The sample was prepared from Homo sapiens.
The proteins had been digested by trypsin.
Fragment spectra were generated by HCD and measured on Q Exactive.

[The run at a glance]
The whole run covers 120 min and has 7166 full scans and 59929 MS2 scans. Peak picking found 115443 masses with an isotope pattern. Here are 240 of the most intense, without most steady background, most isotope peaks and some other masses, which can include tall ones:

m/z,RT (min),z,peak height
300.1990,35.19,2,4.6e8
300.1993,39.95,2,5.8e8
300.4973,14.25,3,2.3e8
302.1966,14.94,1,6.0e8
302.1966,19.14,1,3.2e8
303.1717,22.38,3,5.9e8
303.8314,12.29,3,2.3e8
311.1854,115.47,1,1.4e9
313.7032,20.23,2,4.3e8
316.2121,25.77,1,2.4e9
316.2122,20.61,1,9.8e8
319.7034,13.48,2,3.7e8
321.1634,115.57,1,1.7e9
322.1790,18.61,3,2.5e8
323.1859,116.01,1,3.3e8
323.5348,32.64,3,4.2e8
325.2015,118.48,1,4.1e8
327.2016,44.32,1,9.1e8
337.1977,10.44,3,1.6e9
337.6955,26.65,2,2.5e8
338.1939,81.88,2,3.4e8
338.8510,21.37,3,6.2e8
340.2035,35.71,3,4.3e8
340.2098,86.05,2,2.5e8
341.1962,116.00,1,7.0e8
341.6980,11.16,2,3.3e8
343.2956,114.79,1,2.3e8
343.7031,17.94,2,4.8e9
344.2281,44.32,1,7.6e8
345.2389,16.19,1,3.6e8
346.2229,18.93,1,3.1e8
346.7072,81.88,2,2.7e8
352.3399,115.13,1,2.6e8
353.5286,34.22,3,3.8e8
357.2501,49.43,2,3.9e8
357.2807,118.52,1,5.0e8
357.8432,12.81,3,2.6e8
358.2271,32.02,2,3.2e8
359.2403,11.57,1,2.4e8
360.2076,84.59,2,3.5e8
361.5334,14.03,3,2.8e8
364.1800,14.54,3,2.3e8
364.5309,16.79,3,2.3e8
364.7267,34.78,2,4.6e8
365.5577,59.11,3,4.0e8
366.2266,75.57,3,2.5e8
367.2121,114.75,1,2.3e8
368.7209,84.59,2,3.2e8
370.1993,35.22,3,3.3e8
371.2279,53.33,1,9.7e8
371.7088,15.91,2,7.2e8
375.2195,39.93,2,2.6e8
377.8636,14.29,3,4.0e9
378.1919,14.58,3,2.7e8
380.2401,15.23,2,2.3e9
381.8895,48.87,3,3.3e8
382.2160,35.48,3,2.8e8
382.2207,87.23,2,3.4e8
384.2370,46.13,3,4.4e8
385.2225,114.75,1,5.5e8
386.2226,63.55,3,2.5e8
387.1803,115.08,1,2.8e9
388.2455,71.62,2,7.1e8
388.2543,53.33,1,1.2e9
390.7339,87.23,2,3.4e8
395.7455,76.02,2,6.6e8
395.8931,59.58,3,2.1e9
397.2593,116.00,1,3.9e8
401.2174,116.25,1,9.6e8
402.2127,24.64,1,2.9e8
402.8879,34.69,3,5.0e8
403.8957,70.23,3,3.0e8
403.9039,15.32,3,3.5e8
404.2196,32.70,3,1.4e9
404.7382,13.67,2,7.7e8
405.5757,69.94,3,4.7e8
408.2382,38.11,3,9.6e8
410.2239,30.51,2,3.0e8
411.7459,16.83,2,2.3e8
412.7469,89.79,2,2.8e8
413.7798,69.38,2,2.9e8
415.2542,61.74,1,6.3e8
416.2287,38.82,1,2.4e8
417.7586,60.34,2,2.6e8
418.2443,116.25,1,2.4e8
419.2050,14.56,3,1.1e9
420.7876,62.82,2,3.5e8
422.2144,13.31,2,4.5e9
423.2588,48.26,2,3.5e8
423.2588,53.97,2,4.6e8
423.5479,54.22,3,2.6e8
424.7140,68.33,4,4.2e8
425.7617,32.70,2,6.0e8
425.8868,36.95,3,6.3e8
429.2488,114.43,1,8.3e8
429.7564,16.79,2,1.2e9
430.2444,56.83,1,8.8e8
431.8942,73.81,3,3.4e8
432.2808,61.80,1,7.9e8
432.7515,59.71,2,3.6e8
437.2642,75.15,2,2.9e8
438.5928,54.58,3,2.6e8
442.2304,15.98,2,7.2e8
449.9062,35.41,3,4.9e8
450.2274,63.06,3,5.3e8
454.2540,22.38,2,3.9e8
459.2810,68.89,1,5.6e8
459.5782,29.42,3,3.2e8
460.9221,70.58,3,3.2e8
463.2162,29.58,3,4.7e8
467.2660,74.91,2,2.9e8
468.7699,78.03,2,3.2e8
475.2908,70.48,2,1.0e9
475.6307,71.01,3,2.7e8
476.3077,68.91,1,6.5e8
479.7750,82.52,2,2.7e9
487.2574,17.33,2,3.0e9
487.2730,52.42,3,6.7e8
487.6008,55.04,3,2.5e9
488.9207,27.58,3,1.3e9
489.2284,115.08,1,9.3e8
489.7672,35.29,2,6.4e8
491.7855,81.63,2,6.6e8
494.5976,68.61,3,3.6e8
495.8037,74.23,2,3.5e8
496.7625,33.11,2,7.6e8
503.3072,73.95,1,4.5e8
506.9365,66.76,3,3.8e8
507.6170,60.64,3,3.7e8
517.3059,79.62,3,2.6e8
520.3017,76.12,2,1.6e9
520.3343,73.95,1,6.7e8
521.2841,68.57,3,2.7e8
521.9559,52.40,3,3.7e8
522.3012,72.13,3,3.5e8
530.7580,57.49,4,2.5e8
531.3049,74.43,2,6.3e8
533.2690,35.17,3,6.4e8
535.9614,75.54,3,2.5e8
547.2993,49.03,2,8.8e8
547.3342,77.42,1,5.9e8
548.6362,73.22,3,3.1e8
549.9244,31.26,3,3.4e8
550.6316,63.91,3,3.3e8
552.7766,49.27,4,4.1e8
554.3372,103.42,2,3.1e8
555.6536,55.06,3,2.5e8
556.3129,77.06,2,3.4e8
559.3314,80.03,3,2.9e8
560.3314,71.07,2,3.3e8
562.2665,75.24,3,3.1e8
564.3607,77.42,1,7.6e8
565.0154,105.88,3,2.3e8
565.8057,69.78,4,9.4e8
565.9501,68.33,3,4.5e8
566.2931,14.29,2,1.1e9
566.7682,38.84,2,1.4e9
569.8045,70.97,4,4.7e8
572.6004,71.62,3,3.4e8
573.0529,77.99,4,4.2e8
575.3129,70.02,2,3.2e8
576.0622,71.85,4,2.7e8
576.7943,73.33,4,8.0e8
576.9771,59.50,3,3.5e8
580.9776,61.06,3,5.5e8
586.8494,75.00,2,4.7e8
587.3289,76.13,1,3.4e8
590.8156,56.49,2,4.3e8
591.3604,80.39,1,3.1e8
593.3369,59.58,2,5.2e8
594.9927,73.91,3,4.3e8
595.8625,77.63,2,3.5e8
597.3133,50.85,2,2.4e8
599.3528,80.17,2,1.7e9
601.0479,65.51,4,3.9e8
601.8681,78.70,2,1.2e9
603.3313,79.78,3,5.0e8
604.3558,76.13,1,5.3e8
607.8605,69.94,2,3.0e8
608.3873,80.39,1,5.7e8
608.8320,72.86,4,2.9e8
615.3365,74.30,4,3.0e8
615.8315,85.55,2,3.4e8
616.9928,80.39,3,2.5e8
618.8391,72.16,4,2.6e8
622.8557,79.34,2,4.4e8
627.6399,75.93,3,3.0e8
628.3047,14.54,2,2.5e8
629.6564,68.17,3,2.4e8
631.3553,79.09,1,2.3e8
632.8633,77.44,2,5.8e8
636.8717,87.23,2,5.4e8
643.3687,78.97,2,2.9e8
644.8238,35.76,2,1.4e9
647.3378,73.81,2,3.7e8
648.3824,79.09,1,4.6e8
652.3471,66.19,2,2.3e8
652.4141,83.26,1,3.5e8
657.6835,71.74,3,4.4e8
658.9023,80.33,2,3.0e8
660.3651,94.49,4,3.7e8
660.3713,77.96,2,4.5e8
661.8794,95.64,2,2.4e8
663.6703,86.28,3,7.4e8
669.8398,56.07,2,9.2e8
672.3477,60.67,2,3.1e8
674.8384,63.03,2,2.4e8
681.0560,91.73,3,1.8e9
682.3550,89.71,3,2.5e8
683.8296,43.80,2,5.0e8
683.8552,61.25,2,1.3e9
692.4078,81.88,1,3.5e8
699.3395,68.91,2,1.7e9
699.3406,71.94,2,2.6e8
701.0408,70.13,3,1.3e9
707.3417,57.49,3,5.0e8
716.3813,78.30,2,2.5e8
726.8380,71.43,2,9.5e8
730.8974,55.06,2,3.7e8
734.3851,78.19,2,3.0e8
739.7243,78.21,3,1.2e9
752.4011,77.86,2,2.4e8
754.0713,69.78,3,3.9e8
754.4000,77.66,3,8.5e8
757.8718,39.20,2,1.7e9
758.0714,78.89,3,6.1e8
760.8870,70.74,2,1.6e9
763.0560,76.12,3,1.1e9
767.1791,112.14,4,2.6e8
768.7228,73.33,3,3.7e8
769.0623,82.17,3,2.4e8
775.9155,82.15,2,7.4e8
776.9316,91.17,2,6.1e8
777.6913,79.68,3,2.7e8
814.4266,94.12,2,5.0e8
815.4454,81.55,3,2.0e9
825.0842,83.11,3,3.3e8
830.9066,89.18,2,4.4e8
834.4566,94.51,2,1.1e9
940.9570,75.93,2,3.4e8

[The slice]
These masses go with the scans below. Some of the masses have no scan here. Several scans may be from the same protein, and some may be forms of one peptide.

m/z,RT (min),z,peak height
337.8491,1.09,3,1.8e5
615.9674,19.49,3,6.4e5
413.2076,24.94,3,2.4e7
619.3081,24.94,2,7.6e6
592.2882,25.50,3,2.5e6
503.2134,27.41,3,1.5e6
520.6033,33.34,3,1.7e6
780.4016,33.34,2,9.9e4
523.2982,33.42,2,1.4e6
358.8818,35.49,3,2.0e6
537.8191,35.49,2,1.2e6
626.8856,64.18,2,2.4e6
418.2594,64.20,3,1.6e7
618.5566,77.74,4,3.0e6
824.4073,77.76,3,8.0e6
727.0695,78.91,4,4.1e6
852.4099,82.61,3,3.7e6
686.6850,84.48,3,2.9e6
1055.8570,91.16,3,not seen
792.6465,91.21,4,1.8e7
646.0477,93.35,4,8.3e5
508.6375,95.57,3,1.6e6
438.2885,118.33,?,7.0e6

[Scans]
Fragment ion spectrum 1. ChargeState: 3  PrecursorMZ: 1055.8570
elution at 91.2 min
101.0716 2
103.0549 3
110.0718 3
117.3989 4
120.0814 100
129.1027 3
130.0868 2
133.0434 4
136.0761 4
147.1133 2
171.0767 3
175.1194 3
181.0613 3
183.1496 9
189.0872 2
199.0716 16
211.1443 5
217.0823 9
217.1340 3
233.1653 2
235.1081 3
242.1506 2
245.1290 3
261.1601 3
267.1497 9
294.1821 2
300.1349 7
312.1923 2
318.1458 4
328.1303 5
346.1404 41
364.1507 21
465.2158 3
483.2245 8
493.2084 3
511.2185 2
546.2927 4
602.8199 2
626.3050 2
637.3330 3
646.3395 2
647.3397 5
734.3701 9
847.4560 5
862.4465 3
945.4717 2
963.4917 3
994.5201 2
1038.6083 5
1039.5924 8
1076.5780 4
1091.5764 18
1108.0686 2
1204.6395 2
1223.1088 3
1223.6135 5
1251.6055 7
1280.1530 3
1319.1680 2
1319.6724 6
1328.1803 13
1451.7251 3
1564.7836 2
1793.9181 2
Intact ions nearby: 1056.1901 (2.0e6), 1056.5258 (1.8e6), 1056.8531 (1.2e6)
Proposed peptide: ESFFPLTEGNLHTIQSLC(+57.02)PFLSK(+114.04)EEK, very high
Source protein: E3 ubiquitin-protein ligase listerin (LTN1, O94822)
What each peak is: 101.0716 = imm(Q); 110.0718 = imm(H); 120.0814 = imm(F); 129.1027 = y1-H2O+; 130.0868 = y1-NH3+; 133.0434 = imm(C(cam)); 147.1133 = y1+; 183.1496 = internal PL-CO; 189.0872 = a2+; 199.0716 = b2-H2O+; 211.1443 = internal PL; 217.0823 = b2+; 217.1340 = internal FP-CO; 233.1653 = internal FL-CO; 235.1081 = internal SF; 242.1506 = internal IQ; 245.1290 = internal FP; 261.1601 = internal FL; 294.1821 = internal PLT-H2O; 312.1923 = internal PLT; 346.1404 = b3-H2O+; 364.1507 = b3+; 483.2245 = a4+; 493.2084 = b4-H2O+; 511.2185 = b4+; 546.2927 = y8++; 626.3050 = y9++; 647.3397 = y4+; 734.3701 = y5+; 847.4560 = y6+; 994.5201 = y7+; 1091.5764 = y8+; 1108.0686 = y18++; 1223.1088 = y20++; 1223.6135 = y20++ M+1; 1251.6055 = y9+; 1319.1680 = y22-H2O++; 1319.6724 = y22-NH3++; 1328.1803 = y22++; 1451.7251 = y11+; 1793.9181 = y14+

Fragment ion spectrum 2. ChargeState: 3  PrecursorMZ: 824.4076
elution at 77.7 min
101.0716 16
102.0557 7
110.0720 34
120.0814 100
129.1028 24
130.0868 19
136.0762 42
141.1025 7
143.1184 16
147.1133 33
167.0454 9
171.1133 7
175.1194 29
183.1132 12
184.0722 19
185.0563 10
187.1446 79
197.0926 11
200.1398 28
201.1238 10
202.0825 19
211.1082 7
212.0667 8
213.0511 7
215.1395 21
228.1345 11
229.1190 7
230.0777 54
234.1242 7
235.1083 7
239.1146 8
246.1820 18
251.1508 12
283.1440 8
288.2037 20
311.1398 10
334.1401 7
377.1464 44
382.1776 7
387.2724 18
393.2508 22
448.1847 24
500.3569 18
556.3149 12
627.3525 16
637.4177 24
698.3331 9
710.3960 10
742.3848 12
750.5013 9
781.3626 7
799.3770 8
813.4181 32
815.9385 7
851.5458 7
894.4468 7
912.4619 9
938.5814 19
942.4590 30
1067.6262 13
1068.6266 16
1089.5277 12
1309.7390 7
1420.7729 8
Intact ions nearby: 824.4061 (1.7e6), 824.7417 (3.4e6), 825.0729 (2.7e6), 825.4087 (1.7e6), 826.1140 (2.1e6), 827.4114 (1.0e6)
Proposed peptide: NDFAIHTLK(+114.04)NNFEADAYFVK, very high
Source protein: T-cell immunomodulatory protein (ITFG1, Q8TB96)
What each peak is: 102.0557 = imm(E); 110.0720 = imm(H); 120.0814 = imm(F); 129.1028 = y1-H2O+; 130.0868 = y1-NH3+; 136.0762 = imm(Y); 147.1133 = y1+; 187.1446 = internal TL-CO; 202.0825 = a2+; 212.0667 = b2-H2O+; 213.0511 = b2-NH3+; 215.1395 = internal TL; 230.0777 = b2+; 235.1083 = internal AY; 239.1146 = internal HT; 246.1820 = y2+; 251.1508 = internal IH; 283.1440 = internal YF-CO; 311.1398 = internal YF; 334.1401 = internal DFA; 377.1464 = b3+; 382.1776 = internal AYF; 393.2508 = y3+; 448.1847 = b4+; 556.3149 = y4+; 627.3525 = y5+; 698.3331 = b6+; 742.3848 = y6+; 781.3626 = b7-H2O+; 799.3770 = b7+; 813.4181 = y7+; 894.4468 = b8-H2O+; 912.4619 = b8+; 942.4590 = y8+; 1089.5277 = y9+

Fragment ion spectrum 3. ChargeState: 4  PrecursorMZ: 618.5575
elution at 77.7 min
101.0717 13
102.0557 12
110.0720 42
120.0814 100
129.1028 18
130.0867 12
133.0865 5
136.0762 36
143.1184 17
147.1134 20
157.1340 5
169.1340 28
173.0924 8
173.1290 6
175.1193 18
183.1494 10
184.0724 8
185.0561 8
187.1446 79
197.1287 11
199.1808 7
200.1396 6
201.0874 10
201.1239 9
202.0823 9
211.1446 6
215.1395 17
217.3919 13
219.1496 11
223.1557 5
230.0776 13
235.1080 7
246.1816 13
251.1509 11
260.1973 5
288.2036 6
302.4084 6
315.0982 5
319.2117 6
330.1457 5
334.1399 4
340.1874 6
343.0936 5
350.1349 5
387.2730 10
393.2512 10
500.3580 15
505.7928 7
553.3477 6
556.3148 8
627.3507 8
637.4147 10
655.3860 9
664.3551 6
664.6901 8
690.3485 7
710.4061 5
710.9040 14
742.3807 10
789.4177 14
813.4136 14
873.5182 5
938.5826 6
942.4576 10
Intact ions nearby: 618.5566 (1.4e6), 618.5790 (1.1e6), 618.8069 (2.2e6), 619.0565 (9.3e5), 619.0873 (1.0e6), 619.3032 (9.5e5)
Same neutral mass as scan 2, at another charge and at about the same time. Shared peaks include scan 2's y1+, y2+, y3+, y4+, y5+, y6+, y7+ and y8+.
Proposed peptide: NDFAIHTLK(+114.04)NNFEADAYFVK, high
Source protein: T-cell immunomodulatory protein (ITFG1, Q8TB96)
What each peak is: 102.0557 = imm(E); 110.0720 = imm(H); 120.0814 = imm(F); 129.1028 = y1-H2O+; 130.0867 = y1-NH3+; 136.0762 = imm(Y); 147.1134 = y1+; 197.1287 = y3++; 202.0823 = a2+; 230.0776 = b2+; 246.1816 = y2+; 334.1399 = internal DFA; 350.1349 = internal DAY; 393.2512 = y3+; 556.3148 = y4+; 627.3507 = y5+; 742.3807 = y6+; 813.4136 = y7+; 942.4576 = y8+

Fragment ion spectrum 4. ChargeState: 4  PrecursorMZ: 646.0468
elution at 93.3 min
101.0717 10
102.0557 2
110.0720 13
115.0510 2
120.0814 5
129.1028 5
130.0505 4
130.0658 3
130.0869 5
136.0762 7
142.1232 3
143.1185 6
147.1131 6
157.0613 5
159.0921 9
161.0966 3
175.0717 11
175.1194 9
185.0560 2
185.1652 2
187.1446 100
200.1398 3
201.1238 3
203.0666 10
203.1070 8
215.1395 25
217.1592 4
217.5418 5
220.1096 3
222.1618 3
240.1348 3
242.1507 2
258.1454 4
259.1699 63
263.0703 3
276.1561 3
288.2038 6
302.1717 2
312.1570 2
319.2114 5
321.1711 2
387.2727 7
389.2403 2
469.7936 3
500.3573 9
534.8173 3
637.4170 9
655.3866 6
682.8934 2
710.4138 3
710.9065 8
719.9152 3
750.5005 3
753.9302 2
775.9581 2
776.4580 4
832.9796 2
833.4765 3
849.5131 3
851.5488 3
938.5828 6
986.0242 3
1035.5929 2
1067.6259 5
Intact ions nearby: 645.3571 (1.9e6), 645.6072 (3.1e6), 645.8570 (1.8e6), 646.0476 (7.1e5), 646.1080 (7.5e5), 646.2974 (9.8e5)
Proposed peptide: DSDM(+15.99)LAC(+57.02)HNYWHWALYLIEK, high
Source protein: Tetratricopeptide repeat protein 38 (TTC38, Q5R3I4)
What each peak is: 102.0557 = imm(E); 110.0720 = imm(H); 129.1028 = y1-H2O+; 130.0869 = y1-NH3+; 136.0762 = imm(Y); 147.1131 = y1+; 159.0921 = imm(W); 175.0717 = a2+; 185.0560 = b2-H2O+; 203.0666 = b2+; 258.1454 = y2-H2O+; 276.1561 = y2+; 389.2403 = y3+; 849.5131 = y7+; 1035.5929 = y8+

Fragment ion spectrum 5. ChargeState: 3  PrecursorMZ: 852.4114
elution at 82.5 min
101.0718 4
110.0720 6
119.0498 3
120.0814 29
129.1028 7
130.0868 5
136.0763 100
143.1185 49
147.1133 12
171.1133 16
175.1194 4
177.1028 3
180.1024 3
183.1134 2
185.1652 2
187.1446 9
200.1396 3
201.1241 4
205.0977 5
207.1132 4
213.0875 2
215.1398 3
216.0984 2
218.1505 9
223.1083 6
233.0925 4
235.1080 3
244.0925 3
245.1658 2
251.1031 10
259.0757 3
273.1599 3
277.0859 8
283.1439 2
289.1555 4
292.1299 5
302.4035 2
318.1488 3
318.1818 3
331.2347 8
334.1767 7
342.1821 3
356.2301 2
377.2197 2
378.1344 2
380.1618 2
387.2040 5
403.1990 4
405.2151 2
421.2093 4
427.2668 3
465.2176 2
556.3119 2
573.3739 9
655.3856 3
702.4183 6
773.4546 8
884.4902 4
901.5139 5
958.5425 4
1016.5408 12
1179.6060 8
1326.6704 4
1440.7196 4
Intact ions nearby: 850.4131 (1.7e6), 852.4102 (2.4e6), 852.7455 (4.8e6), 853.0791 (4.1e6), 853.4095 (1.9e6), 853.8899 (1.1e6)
Proposed peptide: GIYSFGLM(+15.99)ETNFYDQAEK(+114.04)LAK, very high
Source protein: Tetratricopeptide repeat protein 38 (TTC38, Q5R3I4)
What each peak is: 101.0718 = imm(Q); 120.0814 = imm(F); 129.1028 = y1-H2O+; 130.0868 = y1-NH3+; 136.0763 = imm(Y); 143.1185 = a2+; 147.1133 = y1+; 171.1133 = b2+; 177.1028 = internal FG-CO; 200.1396 = y2-H2O+; 201.1241 = y2-NH3+; 205.0977 = internal FG; 207.1132 = internal SF-CO; 216.0984 = internal TN; 218.1505 = y2+; 223.1083 = internal YS-CO; 233.0925 = internal YS-H2O; 235.1080 = internal SF; 244.0925 = internal DQ; 251.1031 = internal YS; 259.0757 = internal M(+15.99)E-H2O; 277.0859 = internal M(+15.99)E; 292.1299 = internal SFG; 318.1488 = internal GLM(+15.99); 318.1818 = internal FGL; 331.2347 = y3+; 334.1767 = b3+; 356.2301 = internal K(+114.04)L; 378.1344 = internal M(+15.99)ET; 403.1990 = b4-H2O+; 405.2151 = internal SFGL; 421.2093 = b4+; 427.2668 = internal K(+114.04)LA; 465.2176 = internal FGLM(+15.99); 556.3119 = internal AEK(+114.04)L; 573.3739 = y4+; 702.4183 = y5+; 773.4546 = y6+; 884.4902 = y7-NH3+; 901.5139 = y7+; 1016.5408 = y8+; 1179.6060 = y9+; 1326.6704 = y10+; 1440.7196 = y11+

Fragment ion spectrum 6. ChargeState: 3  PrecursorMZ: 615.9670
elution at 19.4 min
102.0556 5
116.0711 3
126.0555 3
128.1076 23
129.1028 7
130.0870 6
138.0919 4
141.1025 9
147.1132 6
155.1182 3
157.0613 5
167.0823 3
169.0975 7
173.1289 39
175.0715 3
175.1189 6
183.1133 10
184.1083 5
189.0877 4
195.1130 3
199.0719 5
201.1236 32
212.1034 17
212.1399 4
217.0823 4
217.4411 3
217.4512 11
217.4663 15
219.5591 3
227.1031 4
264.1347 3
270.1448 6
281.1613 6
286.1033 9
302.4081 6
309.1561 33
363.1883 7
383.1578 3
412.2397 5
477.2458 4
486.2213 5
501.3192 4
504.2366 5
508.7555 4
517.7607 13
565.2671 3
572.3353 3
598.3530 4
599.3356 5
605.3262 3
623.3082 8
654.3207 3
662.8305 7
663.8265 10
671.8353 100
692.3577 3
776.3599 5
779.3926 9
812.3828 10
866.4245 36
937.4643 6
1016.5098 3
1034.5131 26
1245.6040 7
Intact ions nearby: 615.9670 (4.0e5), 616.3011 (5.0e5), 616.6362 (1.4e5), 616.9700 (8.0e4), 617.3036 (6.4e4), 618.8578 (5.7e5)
Proposed peptide: VTSSEPPNPASSSK(+114.04)SEK, very high
Source protein: UBX domain-containing protein 4 (UBXN4, Q92575)
What each peak is: 102.0556 = imm(E); 129.1028 = y1-H2O+; 130.0870 = y1-NH3+; 141.1025 = internal PA-CO; 147.1132 = y1+; 157.0613 = internal SS-H2O; 169.0975 = internal PA; 173.1289 = a2+; 175.0715 = internal SS; 183.1133 = b2-H2O+; 184.1083 = internal PN-CO; 189.0877 = internal TS; 195.1130 = internal PP; 199.0719 = internal SE-H2O; 201.1236 = b2+; 212.1034 = internal PN; 217.0823 = internal SE; 227.1031 = internal EP; 270.1448 = b3-H2O+; 309.1561 = internal PPN; 363.1883 = y3+; 477.2458 = internal PPNPA; 486.2213 = b5-H2O+; 504.2366 = b5+; 508.7555 = y9-H2O++; 517.7607 = y9++; 605.3262 = y4+; 623.3082 = y11++; 662.8305 = y12-H2O++; 671.8353 = y12++; 692.3577 = y5+; 779.3926 = y6+; 812.3828 = b8+; 866.4245 = y7+; 937.4643 = y8+; 1016.5098 = y9-H2O+; 1034.5131 = y9+; 1245.6040 = y11+

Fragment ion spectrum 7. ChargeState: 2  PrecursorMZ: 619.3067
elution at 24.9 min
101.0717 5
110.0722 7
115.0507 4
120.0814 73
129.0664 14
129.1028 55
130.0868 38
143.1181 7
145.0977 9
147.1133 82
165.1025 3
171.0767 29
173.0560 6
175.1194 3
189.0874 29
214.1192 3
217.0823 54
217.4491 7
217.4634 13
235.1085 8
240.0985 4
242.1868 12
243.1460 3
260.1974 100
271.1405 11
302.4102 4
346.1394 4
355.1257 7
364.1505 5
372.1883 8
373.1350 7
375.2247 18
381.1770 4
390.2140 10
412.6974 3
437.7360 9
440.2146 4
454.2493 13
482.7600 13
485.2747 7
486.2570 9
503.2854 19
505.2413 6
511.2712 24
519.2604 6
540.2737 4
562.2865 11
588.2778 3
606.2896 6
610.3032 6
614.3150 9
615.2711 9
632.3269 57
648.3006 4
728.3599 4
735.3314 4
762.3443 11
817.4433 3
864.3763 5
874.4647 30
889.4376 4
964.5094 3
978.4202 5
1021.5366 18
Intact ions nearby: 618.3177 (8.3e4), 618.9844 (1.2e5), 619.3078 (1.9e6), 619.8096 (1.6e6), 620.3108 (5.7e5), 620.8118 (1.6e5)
Proposed peptide: TDFK(+114.04)EQDIK, very high
Source protein: E3 ubiquitin-protein ligase listerin (LTN1, O94822)
What each peak is: 101.0717 = imm(Q); 120.0814 = imm(F); 129.1028 = y1-H2O+; 130.0868 = y1-NH3+; 147.1133 = y1+; 189.0874 = a2+; 217.0823 = b2+; 242.1868 = y2-H2O+; 260.1974 = y2+; 346.1394 = b3-H2O+; 355.1257 = internal EQD-H2O; 364.1505 = b3+; 372.1883 = internal K(+114.04)E; 373.1350 = internal EQD; 375.2247 = y3+; 390.2140 = internal FK(+114.04); 437.7360 = y6++; 485.2747 = y4-H2O+; 486.2570 = y4-NH3+; 503.2854 = y4+; 505.2413 = internal DFK(+114.04); 511.2712 = y7++; 519.2604 = internal FK(+114.04)E; 588.2778 = b4-H2O+; 606.2896 = b4+; 610.3032 = prec-H2O++; 614.3150 = y5-H2O+; 615.2711 = internal K(+114.04)EQD; 632.3269 = y5+; 735.3314 = b5+; 874.4647 = y6+; 978.4202 = b7+; 1021.5366 = y7+

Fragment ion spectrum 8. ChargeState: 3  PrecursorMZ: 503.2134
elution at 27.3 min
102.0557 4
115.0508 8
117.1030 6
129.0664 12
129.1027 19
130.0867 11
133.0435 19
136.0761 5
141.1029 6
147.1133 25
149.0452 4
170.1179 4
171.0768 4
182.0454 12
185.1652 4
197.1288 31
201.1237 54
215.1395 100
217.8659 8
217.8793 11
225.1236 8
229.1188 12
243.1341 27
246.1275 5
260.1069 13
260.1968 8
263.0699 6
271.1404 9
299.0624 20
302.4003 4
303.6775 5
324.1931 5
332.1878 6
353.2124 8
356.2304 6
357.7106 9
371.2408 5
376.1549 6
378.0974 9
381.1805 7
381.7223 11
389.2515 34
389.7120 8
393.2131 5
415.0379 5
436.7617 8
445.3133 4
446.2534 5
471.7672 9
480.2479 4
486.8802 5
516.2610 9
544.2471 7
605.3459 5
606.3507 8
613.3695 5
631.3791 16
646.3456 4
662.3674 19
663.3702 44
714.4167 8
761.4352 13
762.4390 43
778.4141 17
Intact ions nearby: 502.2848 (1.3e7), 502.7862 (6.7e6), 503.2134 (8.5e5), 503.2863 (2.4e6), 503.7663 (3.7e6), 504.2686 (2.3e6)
Proposed peptide: DM(+15.99)DLAC(+57.02)K(+114.04)YSM(+15.99)K, moderate
Source protein: Cytochrome c oxidase assembly factor 7 (COA7, Q96BR5), if the peptide is right
What each peak is: 129.1027 = y1-H2O+; 130.0867 = y1-NH3+; 133.0435 = imm(C(cam)); 136.0761 = imm(Y); 147.1133 = y1+; 263.0699 = b2+; 378.0974 = b3+; 381.1805 = y3+; 480.2479 = y4-CH4SO+; 544.2471 = y4+

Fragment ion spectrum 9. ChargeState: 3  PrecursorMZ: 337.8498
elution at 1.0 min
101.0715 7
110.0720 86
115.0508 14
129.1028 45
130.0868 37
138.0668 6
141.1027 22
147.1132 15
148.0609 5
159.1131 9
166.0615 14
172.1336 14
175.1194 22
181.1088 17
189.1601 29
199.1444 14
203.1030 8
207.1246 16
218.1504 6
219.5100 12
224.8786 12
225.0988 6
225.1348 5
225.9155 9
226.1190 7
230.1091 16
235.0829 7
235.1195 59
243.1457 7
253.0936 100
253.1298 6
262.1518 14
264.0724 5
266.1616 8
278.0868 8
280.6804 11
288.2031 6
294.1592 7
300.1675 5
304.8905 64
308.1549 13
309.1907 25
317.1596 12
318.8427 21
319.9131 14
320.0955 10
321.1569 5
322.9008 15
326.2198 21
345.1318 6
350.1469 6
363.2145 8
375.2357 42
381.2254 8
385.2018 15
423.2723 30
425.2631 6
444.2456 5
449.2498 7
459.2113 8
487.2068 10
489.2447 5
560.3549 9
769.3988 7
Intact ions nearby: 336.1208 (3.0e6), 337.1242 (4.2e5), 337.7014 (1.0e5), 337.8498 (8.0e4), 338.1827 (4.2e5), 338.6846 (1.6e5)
Proposed peptide: K(+114.04)SEQHLR, very high
Source protein: E3 ubiquitin-protein ligase listerin (LTN1, O94822)
What each peak is: 101.0715 = imm(Q); 110.0720 = imm(H); 175.1194 = y1+; 288.2031 = y2+; 385.2018 = y6++; 425.2631 = y3+; 769.3988 = y6+

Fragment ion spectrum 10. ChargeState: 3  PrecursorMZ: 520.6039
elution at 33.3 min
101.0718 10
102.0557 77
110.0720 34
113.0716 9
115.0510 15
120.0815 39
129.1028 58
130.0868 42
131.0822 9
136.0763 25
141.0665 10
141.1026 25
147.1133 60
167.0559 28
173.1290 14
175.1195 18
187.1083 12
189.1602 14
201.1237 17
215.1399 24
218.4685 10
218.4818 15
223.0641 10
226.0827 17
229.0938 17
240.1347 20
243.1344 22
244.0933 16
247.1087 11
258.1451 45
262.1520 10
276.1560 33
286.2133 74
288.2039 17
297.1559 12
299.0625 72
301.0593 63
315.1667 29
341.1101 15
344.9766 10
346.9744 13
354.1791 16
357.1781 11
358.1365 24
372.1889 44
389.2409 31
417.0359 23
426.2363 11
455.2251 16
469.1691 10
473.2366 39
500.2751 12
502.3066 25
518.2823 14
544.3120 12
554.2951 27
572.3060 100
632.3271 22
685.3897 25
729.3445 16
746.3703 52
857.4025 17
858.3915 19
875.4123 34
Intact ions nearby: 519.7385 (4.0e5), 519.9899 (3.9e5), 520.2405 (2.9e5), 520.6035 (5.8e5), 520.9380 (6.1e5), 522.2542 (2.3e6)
Proposed peptide: K(+114.04)ETVLENNELEK, very high
Source protein: E3 ubiquitin-protein ligase listerin (LTN1, O94822)
What each peak is: 102.0557 = imm(E); 129.1028 = y1-H2O+; 130.0868 = y1-NH3+; 147.1133 = y1+; 258.1451 = y2-H2O+; 276.1560 = y2+; 354.1791 = b2-H2O+; 357.1781 = internal LEN; 358.1365 = internal ENN; 372.1889 = b2+; 389.2409 = y3+; 455.2251 = b3-H2O+; 473.2366 = b3+; 500.2751 = y4-H2O+; 518.2823 = y4+; 544.3120 = a4+; 554.2951 = b4-H2O+; 572.3060 = b4+; 632.3271 = y5+; 685.3897 = b5+; 729.3445 = y6-NH3+; 746.3703 = y6+; 857.4025 = y7-H2O+; 858.3915 = y7-NH3+; 875.4123 = y7+

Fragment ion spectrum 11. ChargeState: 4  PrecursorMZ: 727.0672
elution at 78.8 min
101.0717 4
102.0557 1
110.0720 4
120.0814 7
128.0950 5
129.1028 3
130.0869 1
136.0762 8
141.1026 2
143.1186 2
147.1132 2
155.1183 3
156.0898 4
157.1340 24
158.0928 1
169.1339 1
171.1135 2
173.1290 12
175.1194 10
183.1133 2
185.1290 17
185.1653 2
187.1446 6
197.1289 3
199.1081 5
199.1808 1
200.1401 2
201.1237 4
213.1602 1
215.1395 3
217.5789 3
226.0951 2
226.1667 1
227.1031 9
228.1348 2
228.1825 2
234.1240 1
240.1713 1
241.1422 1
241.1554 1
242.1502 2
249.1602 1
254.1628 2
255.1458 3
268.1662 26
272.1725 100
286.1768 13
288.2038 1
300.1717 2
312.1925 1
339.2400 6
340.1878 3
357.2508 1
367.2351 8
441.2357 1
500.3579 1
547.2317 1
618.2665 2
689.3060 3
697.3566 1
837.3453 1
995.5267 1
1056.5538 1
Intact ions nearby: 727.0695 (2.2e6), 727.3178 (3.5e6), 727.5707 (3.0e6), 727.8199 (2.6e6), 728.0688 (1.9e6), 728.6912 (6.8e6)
Proposed peptide: no reliable match

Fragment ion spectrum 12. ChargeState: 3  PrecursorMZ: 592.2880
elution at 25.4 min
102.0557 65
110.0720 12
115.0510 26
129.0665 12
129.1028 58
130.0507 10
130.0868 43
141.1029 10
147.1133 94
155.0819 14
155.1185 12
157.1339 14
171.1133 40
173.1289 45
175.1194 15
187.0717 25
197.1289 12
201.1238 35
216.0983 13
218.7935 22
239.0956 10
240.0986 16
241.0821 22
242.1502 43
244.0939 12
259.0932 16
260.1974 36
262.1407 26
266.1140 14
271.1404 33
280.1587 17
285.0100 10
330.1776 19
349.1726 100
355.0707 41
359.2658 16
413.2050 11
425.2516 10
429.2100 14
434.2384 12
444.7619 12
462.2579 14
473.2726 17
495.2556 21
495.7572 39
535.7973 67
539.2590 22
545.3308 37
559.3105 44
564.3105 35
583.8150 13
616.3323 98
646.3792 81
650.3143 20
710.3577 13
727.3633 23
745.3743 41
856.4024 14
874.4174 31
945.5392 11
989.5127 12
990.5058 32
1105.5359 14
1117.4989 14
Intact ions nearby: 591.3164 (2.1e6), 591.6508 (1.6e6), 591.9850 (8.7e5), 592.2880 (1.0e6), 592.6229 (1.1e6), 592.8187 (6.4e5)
Proposed peptide: LSK(+114.04)SQGGEEEGPLSDK, very high
Source protein: Repressor of RNA polymerase III transcription MAF1 homolog (MAF1, Q9H063)
What each peak is: 102.0557 = imm(E); 129.1028 = y1-H2O+; 130.0868 = y1-NH3+; 147.1133 = y1+; 173.1289 = a2+; 201.1238 = b2+; 244.0939 = internal GGE; 262.1407 = y2+; 280.1587 = y5++; 349.1726 = y3+; 413.2050 = internal PLSD; 425.2516 = b3-H2O+; 462.2579 = y4+; 559.3105 = y5+; 616.3323 = y6+; 727.3633 = y7-H2O+; 745.3743 = y7+; 856.4024 = y8-H2O+; 874.4174 = y8+; 1117.4989 = y11+

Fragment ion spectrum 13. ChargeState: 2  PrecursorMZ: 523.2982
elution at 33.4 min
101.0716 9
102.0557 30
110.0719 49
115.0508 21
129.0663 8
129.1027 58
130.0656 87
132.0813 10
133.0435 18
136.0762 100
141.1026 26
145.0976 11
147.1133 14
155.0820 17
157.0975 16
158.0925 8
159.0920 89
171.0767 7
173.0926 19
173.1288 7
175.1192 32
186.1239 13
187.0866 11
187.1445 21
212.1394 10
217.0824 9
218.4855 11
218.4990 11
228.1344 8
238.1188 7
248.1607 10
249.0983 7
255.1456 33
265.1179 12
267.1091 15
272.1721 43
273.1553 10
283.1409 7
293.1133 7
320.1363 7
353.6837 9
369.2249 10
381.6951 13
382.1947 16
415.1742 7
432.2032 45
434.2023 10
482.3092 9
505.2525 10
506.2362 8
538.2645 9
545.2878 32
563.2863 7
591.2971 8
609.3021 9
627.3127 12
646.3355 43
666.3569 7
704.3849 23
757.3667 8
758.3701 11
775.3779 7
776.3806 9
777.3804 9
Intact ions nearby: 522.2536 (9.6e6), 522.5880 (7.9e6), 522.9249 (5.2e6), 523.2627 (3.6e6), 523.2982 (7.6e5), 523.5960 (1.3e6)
Proposed peptide: K(+114.04)VLDDLTK, moderate
Source protein: E3 ubiquitin-protein ligase listerin (LTN1, O94822), if the peptide is right
What each peak is: 129.1027 = y1-H2O+; 147.1133 = y1+; 248.1607 = y2+; 591.2971 = y5+; 704.3849 = y6+

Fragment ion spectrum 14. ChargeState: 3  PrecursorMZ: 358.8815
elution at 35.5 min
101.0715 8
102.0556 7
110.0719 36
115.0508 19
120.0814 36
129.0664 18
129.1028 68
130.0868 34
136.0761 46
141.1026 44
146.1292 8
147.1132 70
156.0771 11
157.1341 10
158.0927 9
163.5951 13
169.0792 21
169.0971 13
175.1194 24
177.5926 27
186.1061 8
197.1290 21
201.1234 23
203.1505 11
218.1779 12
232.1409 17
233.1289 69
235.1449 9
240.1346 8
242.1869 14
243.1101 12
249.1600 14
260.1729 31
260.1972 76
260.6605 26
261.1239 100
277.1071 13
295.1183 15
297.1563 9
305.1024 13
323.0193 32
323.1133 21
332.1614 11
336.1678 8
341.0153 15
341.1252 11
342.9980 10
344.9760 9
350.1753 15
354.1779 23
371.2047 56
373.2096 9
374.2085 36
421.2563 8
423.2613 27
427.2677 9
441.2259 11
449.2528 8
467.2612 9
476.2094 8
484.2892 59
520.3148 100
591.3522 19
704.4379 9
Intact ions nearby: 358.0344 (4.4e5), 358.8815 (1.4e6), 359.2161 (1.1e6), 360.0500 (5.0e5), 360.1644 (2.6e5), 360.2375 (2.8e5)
Proposed peptide: K(+114.04)QLAPYLK, very high
Source protein: E3 ubiquitin-protein ligase listerin (LTN1, O94822)
What each peak is: 101.0715 = imm(Q); 129.1028 = y1-H2O+; 130.0868 = y1-NH3+; 136.0761 = imm(Y); 147.1132 = y1+; 177.5926 = b2-NH3++; 186.1061 = b2++; 242.1869 = y2-H2O+; 260.1972 = y2+; 260.6605 = y4++; 332.1614 = internal APY; 354.1779 = b2-NH3+; 371.2047 = b2+; 374.2085 = internal PYL; 423.2613 = y3+; 467.2612 = b3-NH3+; 484.2892 = b3+; 520.3148 = y4+; 591.3522 = y5+; 704.4379 = y6+

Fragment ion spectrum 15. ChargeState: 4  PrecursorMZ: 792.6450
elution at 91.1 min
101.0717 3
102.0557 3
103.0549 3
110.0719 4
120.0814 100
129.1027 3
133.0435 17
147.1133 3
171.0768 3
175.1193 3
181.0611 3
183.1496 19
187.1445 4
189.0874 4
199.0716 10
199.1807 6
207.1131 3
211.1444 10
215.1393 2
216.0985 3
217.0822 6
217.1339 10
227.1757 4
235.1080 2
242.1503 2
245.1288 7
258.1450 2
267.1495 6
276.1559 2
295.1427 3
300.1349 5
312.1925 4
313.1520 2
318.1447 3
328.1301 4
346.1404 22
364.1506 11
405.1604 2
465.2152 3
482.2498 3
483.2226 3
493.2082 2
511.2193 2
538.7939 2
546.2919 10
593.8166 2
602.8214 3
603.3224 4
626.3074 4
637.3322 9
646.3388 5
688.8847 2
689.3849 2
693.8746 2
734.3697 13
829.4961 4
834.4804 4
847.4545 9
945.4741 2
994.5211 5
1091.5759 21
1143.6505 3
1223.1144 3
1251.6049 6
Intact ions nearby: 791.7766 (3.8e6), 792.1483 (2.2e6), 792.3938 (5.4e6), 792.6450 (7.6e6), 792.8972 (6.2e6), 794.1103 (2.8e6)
Proposed peptide: ESFFPLTEGNLHTIQSLC(+57.02)PFLSK(+114.04)EEK via the M+2 peak, high or ESFFPLTEGN(+0.98)LHTIQSLC(+57.02)PFLSK(+114.04)EEK via the M+1 peak, very low
Deamidation and a 13C precursor both add about 1 Da.
Source protein: E3 ubiquitin-protein ligase listerin (LTN1, O94822)
What each peak is, assuming the first: 101.0717 = imm(Q); 102.0557 = a1+; 110.0719 = imm(H); 120.0814 = imm(F); 129.1027 = y1-H2O+; 133.0435 = imm(C(cam)); 147.1133 = y1+; 183.1496 = internal PL-CO; 187.1445 = internal LT-CO; 189.0874 = a2+; 199.0716 = b2-H2O+; 207.1131 = internal SF-CO; 211.1444 = internal PL; 215.1393 = internal LT; 216.0985 = internal QS; 217.0822 = b2+; 217.1339 = internal FP-CO; 235.1080 = internal SF; 242.1503 = internal IQ; 245.1288 = internal FP; 258.1450 = y2-H2O+; 267.1495 = internal FF-CO; 276.1559 = y2+; 295.1427 = internal FF; 312.1925 = internal PLT; 346.1404 = b3-H2O+; 364.1506 = b3+; 405.1604 = internal C(+57.02)PF; 483.2226 = a4+; 493.2082 = b4-H2O+; 511.2193 = b4+; 546.2919 = y8++; 626.3074 = y9++; 734.3697 = y5+; 847.4545 = y6+; 994.5211 = y7+; 1091.5759 = y8+; 1223.1144 = y20++; 1251.6049 = y9+

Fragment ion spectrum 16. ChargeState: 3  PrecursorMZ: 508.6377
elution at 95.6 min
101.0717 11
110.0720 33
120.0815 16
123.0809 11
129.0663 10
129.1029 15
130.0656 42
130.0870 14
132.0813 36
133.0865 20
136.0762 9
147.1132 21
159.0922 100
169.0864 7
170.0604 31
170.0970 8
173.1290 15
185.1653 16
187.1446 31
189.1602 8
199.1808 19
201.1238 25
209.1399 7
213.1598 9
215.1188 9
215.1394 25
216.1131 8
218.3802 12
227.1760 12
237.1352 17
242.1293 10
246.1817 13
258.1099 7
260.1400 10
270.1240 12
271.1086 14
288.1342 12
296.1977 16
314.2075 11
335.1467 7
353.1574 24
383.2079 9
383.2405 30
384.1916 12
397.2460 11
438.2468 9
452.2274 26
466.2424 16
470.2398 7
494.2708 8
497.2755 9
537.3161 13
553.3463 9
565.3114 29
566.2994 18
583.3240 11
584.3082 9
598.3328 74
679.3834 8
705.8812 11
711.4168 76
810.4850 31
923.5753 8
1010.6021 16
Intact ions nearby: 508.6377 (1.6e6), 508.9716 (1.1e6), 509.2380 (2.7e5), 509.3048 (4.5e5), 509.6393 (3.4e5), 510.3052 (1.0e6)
Proposed peptide: WTLLSLVLSQHVK, very high
Source protein: E3 ubiquitin-protein ligase listerin (LTN1, O94822)
What each peak is: 101.0717 = imm(Q); 110.0720 = imm(H); 129.1029 = y1-H2O+; 130.0870 = y1-NH3+; 147.1132 = y1+; 159.0922 = imm(W); 173.1290 = internal LS-CO; 185.1653 = internal LV-CO; 187.1446 = internal TL-CO; 199.1808 = internal LL-CO; 201.1238 = internal LS; 209.1399 = internal HV-CO; 213.1598 = internal LV; 215.1394 = internal TL; 227.1760 = internal LL; 237.1352 = internal HV; 246.1817 = y2+; 260.1400 = a2+; 270.1240 = b2-H2O+; 288.1342 = b2+; 296.1977 = internal LLS-H2O; 314.2075 = internal LLS; 335.1467 = internal SQH-H2O; 353.1574 = internal SQH; 383.2079 = b3-H2O+; 383.2405 = y3+; 452.2274 = internal SQHV; 466.2424 = internal LSQH; 494.2708 = y4-NH3+; 553.3463 = y10-H2O++; 583.3240 = b5-H2O+; 598.3328 = y5+; 711.4168 = y6+; 810.4850 = y7+; 923.5753 = y8+; 1010.6021 = y9+

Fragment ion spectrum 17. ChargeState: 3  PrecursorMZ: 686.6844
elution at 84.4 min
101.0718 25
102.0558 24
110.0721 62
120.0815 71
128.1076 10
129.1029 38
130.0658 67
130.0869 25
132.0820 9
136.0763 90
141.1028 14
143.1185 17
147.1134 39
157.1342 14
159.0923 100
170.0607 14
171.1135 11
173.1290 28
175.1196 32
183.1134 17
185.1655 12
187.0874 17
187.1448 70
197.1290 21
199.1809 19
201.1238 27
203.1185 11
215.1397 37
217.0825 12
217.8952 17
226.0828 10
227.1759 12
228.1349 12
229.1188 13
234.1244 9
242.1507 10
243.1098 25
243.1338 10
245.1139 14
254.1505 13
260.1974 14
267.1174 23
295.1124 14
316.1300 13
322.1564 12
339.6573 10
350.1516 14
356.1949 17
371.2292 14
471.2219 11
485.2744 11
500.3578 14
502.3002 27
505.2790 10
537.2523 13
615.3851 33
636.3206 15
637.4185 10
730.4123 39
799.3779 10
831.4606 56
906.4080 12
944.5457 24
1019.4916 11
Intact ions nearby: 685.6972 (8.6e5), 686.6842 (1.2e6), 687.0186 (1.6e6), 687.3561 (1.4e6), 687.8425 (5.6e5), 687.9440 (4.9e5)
Proposed peptide: M(+15.99)FK(+114.04)VYWELTDLNQIK, very high
Source protein: T-cell immunomodulatory protein (ITFG1, Q8TB96)
What each peak is: 101.0718 = imm(Q); 102.0558 = imm(E); 120.0815 = imm(F); 129.1029 = y1-H2O+; 130.0869 = y1-NH3+; 136.0763 = imm(Y); 147.1134 = y1+; 159.0923 = imm(W); 187.1448 = internal LT-CO; 197.1290 = internal LT-H2O; 201.1238 = internal DL-CO; 215.1397 = internal LT; 217.0825 = internal TD; 228.1349 = internal LN; 229.1188 = internal DL; 242.1507 = internal QI; 243.1098 = internal NQ; 243.1338 = internal EL; 260.1974 = y2+; 267.1174 = a2+; 295.1124 = b2+; 316.1300 = internal WE; 322.1564 = internal YW-CO; 350.1516 = internal YW; 356.1949 = internal LNQ; 371.2292 = y3-NH3+; 471.2219 = internal DLNQ; 485.2744 = y4-NH3+; 502.3002 = y4+; 505.2790 = internal K(+114.04)VY; 537.2523 = b3+; 615.3851 = y5+; 636.3206 = b4+; 730.4123 = y6+; 799.3779 = b5+; 831.4606 = y7+; 944.5457 = y8+

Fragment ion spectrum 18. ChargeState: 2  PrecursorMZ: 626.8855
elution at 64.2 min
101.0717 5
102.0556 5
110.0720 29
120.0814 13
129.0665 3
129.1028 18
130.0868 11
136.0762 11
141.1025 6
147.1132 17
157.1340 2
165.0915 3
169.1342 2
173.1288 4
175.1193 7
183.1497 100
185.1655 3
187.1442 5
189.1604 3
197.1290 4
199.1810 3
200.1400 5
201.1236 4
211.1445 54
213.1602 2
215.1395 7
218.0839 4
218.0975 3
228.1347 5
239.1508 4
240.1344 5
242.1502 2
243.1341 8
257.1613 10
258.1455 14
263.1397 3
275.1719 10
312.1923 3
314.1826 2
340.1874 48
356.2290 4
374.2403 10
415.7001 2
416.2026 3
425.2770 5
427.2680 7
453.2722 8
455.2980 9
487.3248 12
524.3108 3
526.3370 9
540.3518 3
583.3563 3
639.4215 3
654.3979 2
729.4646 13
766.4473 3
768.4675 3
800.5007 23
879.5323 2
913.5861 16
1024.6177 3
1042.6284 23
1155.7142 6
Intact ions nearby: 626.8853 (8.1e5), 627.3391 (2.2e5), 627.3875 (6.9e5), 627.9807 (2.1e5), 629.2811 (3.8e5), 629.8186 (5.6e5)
Proposed peptide: PLEIAK(+114.04)LVQK, very high
Source protein: E3 ubiquitin-protein ligase listerin (LTN1, O94822)
What each peak is: 101.0717 = imm(Q); 102.0556 = imm(E); 129.1028 = y1-H2O+; 130.0868 = y1-NH3+; 147.1132 = y1+; 183.1497 = a2+; 185.1655 = internal LV-CO; 200.1400 = internal VQ-CO; 211.1445 = b2+; 213.1602 = internal LV; 215.1395 = internal LE-CO; 228.1347 = internal VQ; 243.1341 = internal LE; 257.1613 = y2-H2O+; 258.1455 = y2-NH3+; 275.1719 = y2+; 312.1923 = a3+; 314.1826 = internal AK(+114.04); 340.1874 = b3+; 356.2290 = y3-H2O+; 374.2403 = y3+; 425.2770 = a4+; 427.2680 = internal IAK(+114.04); 453.2722 = b4+; 455.2980 = internal K(+114.04)LV; 487.3248 = y4+; 524.3108 = b5+; 526.3370 = internal AK(+114.04)LV; 540.3518 = internal IAK(+114.04)L; 583.3563 = internal K(+114.04)LVQ; 729.4646 = y5+; 766.4473 = b6+; 800.5007 = y6+; 879.5323 = b7+; 913.5861 = y7+; 1024.6177 = y8-H2O+; 1042.6284 = y8+; 1155.7142 = y9+

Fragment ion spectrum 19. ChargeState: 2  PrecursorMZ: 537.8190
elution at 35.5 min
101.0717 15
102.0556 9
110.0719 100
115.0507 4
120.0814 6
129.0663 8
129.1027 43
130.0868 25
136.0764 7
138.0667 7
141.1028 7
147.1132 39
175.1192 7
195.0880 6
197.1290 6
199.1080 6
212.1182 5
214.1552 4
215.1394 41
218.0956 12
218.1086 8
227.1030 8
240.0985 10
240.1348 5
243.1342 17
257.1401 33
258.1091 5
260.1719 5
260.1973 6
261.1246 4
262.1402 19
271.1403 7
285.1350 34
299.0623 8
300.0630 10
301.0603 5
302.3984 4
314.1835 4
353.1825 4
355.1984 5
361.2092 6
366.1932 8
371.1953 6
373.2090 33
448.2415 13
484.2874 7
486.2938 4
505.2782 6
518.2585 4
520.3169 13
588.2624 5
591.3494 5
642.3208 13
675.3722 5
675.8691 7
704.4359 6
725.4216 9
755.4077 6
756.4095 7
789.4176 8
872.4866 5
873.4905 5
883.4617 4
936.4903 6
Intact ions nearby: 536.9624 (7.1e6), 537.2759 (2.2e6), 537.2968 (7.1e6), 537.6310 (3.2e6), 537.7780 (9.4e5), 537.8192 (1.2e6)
Same neutral mass as scan 14, in a different charge state and at about the same time. The peaks in common include scan 14's b3+, y1+, y2+, y4+, y5+ and y6+.
Proposed peptide: K(+114.04)QLAPYLK, high
Source protein: E3 ubiquitin-protein ligase listerin (LTN1, O94822)
What each peak is: 101.0717 = imm(Q); 129.1027 = y1-H2O+; 130.0868 = y1-NH3+; 136.0764 = imm(Y); 147.1132 = y1+; 260.1973 = y2+; 484.2874 = b3+; 520.3169 = y4+; 591.3494 = y5+; 704.4359 = y6+
Probable second peptide in the scan: HFVGM(+15.99)LPEK [z=2] - 285.1350 = b2+; 373.2090 = y3+; 486.2938 = y4+; 588.2624 = b5+; 789.4176 = y7+; 936.4903 = y8+

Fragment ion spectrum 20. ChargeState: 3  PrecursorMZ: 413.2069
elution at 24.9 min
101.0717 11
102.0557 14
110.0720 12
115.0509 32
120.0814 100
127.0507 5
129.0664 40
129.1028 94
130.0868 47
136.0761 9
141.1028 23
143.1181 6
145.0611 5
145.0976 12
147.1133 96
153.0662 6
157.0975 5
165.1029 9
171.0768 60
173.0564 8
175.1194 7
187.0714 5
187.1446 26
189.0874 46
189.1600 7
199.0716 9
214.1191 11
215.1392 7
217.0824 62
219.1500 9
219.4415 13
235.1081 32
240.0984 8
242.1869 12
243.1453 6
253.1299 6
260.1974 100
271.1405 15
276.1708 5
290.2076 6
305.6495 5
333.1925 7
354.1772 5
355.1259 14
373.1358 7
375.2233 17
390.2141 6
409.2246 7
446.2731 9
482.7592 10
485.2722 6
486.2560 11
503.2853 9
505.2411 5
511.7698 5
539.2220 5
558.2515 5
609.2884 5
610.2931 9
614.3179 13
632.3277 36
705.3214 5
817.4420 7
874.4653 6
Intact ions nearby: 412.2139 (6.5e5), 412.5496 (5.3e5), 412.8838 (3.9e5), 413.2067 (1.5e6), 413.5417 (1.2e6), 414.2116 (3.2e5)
The same neutral mass as scan 7, at another charge and at about the same time. Shared peaks include scan 7's b2+, y1+, y2+, y3+, y4+, y5+ and y6+.
Proposed peptide: TDFK(+114.04)EQDIK, very high
Source protein: E3 ubiquitin-protein ligase listerin (LTN1, O94822)
What each peak is: 101.0717 = imm(Q); 102.0557 = imm(E); 120.0814 = imm(F); 129.1028 = y1-H2O+; 130.0868 = y1-NH3+; 147.1133 = y1+; 189.0874 = a2+; 199.0716 = b2-H2O+; 217.0824 = b2+; 242.1869 = y2-H2O+; 260.1974 = y2+; 355.1259 = internal EQD-H2O; 373.1358 = internal EQD; 375.2233 = y3+; 390.2141 = internal FK(+114.04); 485.2722 = y4-H2O+; 486.2560 = y4-NH3+; 503.2853 = y4+; 505.2411 = internal DFK(+114.04); 614.3179 = y5-H2O+; 632.3277 = y5+; 874.4653 = y6+

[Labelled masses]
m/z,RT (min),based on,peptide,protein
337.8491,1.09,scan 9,K(+114.04)SEQHLR,LTN1
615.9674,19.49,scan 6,VTSSEPPNPASSSK(+114.04)SEK,UBXN4
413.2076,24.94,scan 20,TDFK(+114.04)EQDIK,LTN1
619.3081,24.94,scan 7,TDFK(+114.04)EQDIK,LTN1
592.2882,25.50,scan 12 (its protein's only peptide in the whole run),LSK(+114.04)SQGGEEEGPLSDK,MAF1 (rests on one peptide)
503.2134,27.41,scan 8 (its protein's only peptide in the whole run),DM(+15.99)DLAC(+57.02)K(+114.04)YSM(+15.99)K (uncertain),"COA7, if the peptide is right (rests on one peptide)"
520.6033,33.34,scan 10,K(+114.04)ETVLENNELEK,LTN1
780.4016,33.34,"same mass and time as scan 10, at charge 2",K(+114.04)ETVLENNELEK,LTN1
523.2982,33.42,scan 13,K(+114.04)VLDDLTK (uncertain),"LTN1, if the peptide is right"
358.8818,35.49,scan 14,K(+114.04)QLAPYLK,LTN1
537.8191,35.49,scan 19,K(+114.04)QLAPYLK,LTN1
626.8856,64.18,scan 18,PLEIAK(+114.04)LVQK,LTN1
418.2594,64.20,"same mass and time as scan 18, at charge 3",PLEIAK(+114.04)LVQK,LTN1
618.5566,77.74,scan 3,NDFAIHTLK(+114.04)NNFEADAYFVK,ITFG1
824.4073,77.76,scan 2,NDFAIHTLK(+114.04)NNFEADAYFVK,ITFG1
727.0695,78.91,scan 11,unknown,-
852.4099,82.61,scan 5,GIYSFGLM(+15.99)ETNFYDQAEK(+114.04)LAK,TTC38
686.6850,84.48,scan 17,M(+15.99)FK(+114.04)VYWELTDLNQIK,ITFG1
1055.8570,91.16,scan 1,ESFFPLTEGNLHTIQSLC(+57.02)PFLSK(+114.04)EEK,LTN1
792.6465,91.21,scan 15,ESFFPLTEGNLHTIQSLC(+57.02)PFLSK(+114.04)EEK via the M+2 peak,LTN1
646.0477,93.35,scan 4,DSDM(+15.99)LAC(+57.02)HNYWHWALYLIEK,TTC38
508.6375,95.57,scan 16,WTLLSLVLSQHVK,LTN1
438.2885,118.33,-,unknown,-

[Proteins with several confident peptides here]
- Scans 1, 7, 9, 10, 14, 15, 16, 18, 19 and 20: 7 peptides of E3 ubiquitin-protein ligase listerin (LTN1, O94822). These scans cover residues 138-145, 609-615, 646-655, 771-783, 984-992, 1014-1025 and 1114-1139 of its 1766 residues. Scan 13 may belong here too.
- Scans 2, 3 and 17: 2 peptides of T-cell immunomodulatory protein (ITFG1, Q8TB96). These scans cover residues 380-394 and 422-441 of its 612 residues.
- Scans 4 and 5: 2 peptides of Tetratricopeptide repeat protein 38 (TTC38, Q5R3I4). These scans cover residues 184-204 and 246-265 of its 469 residues.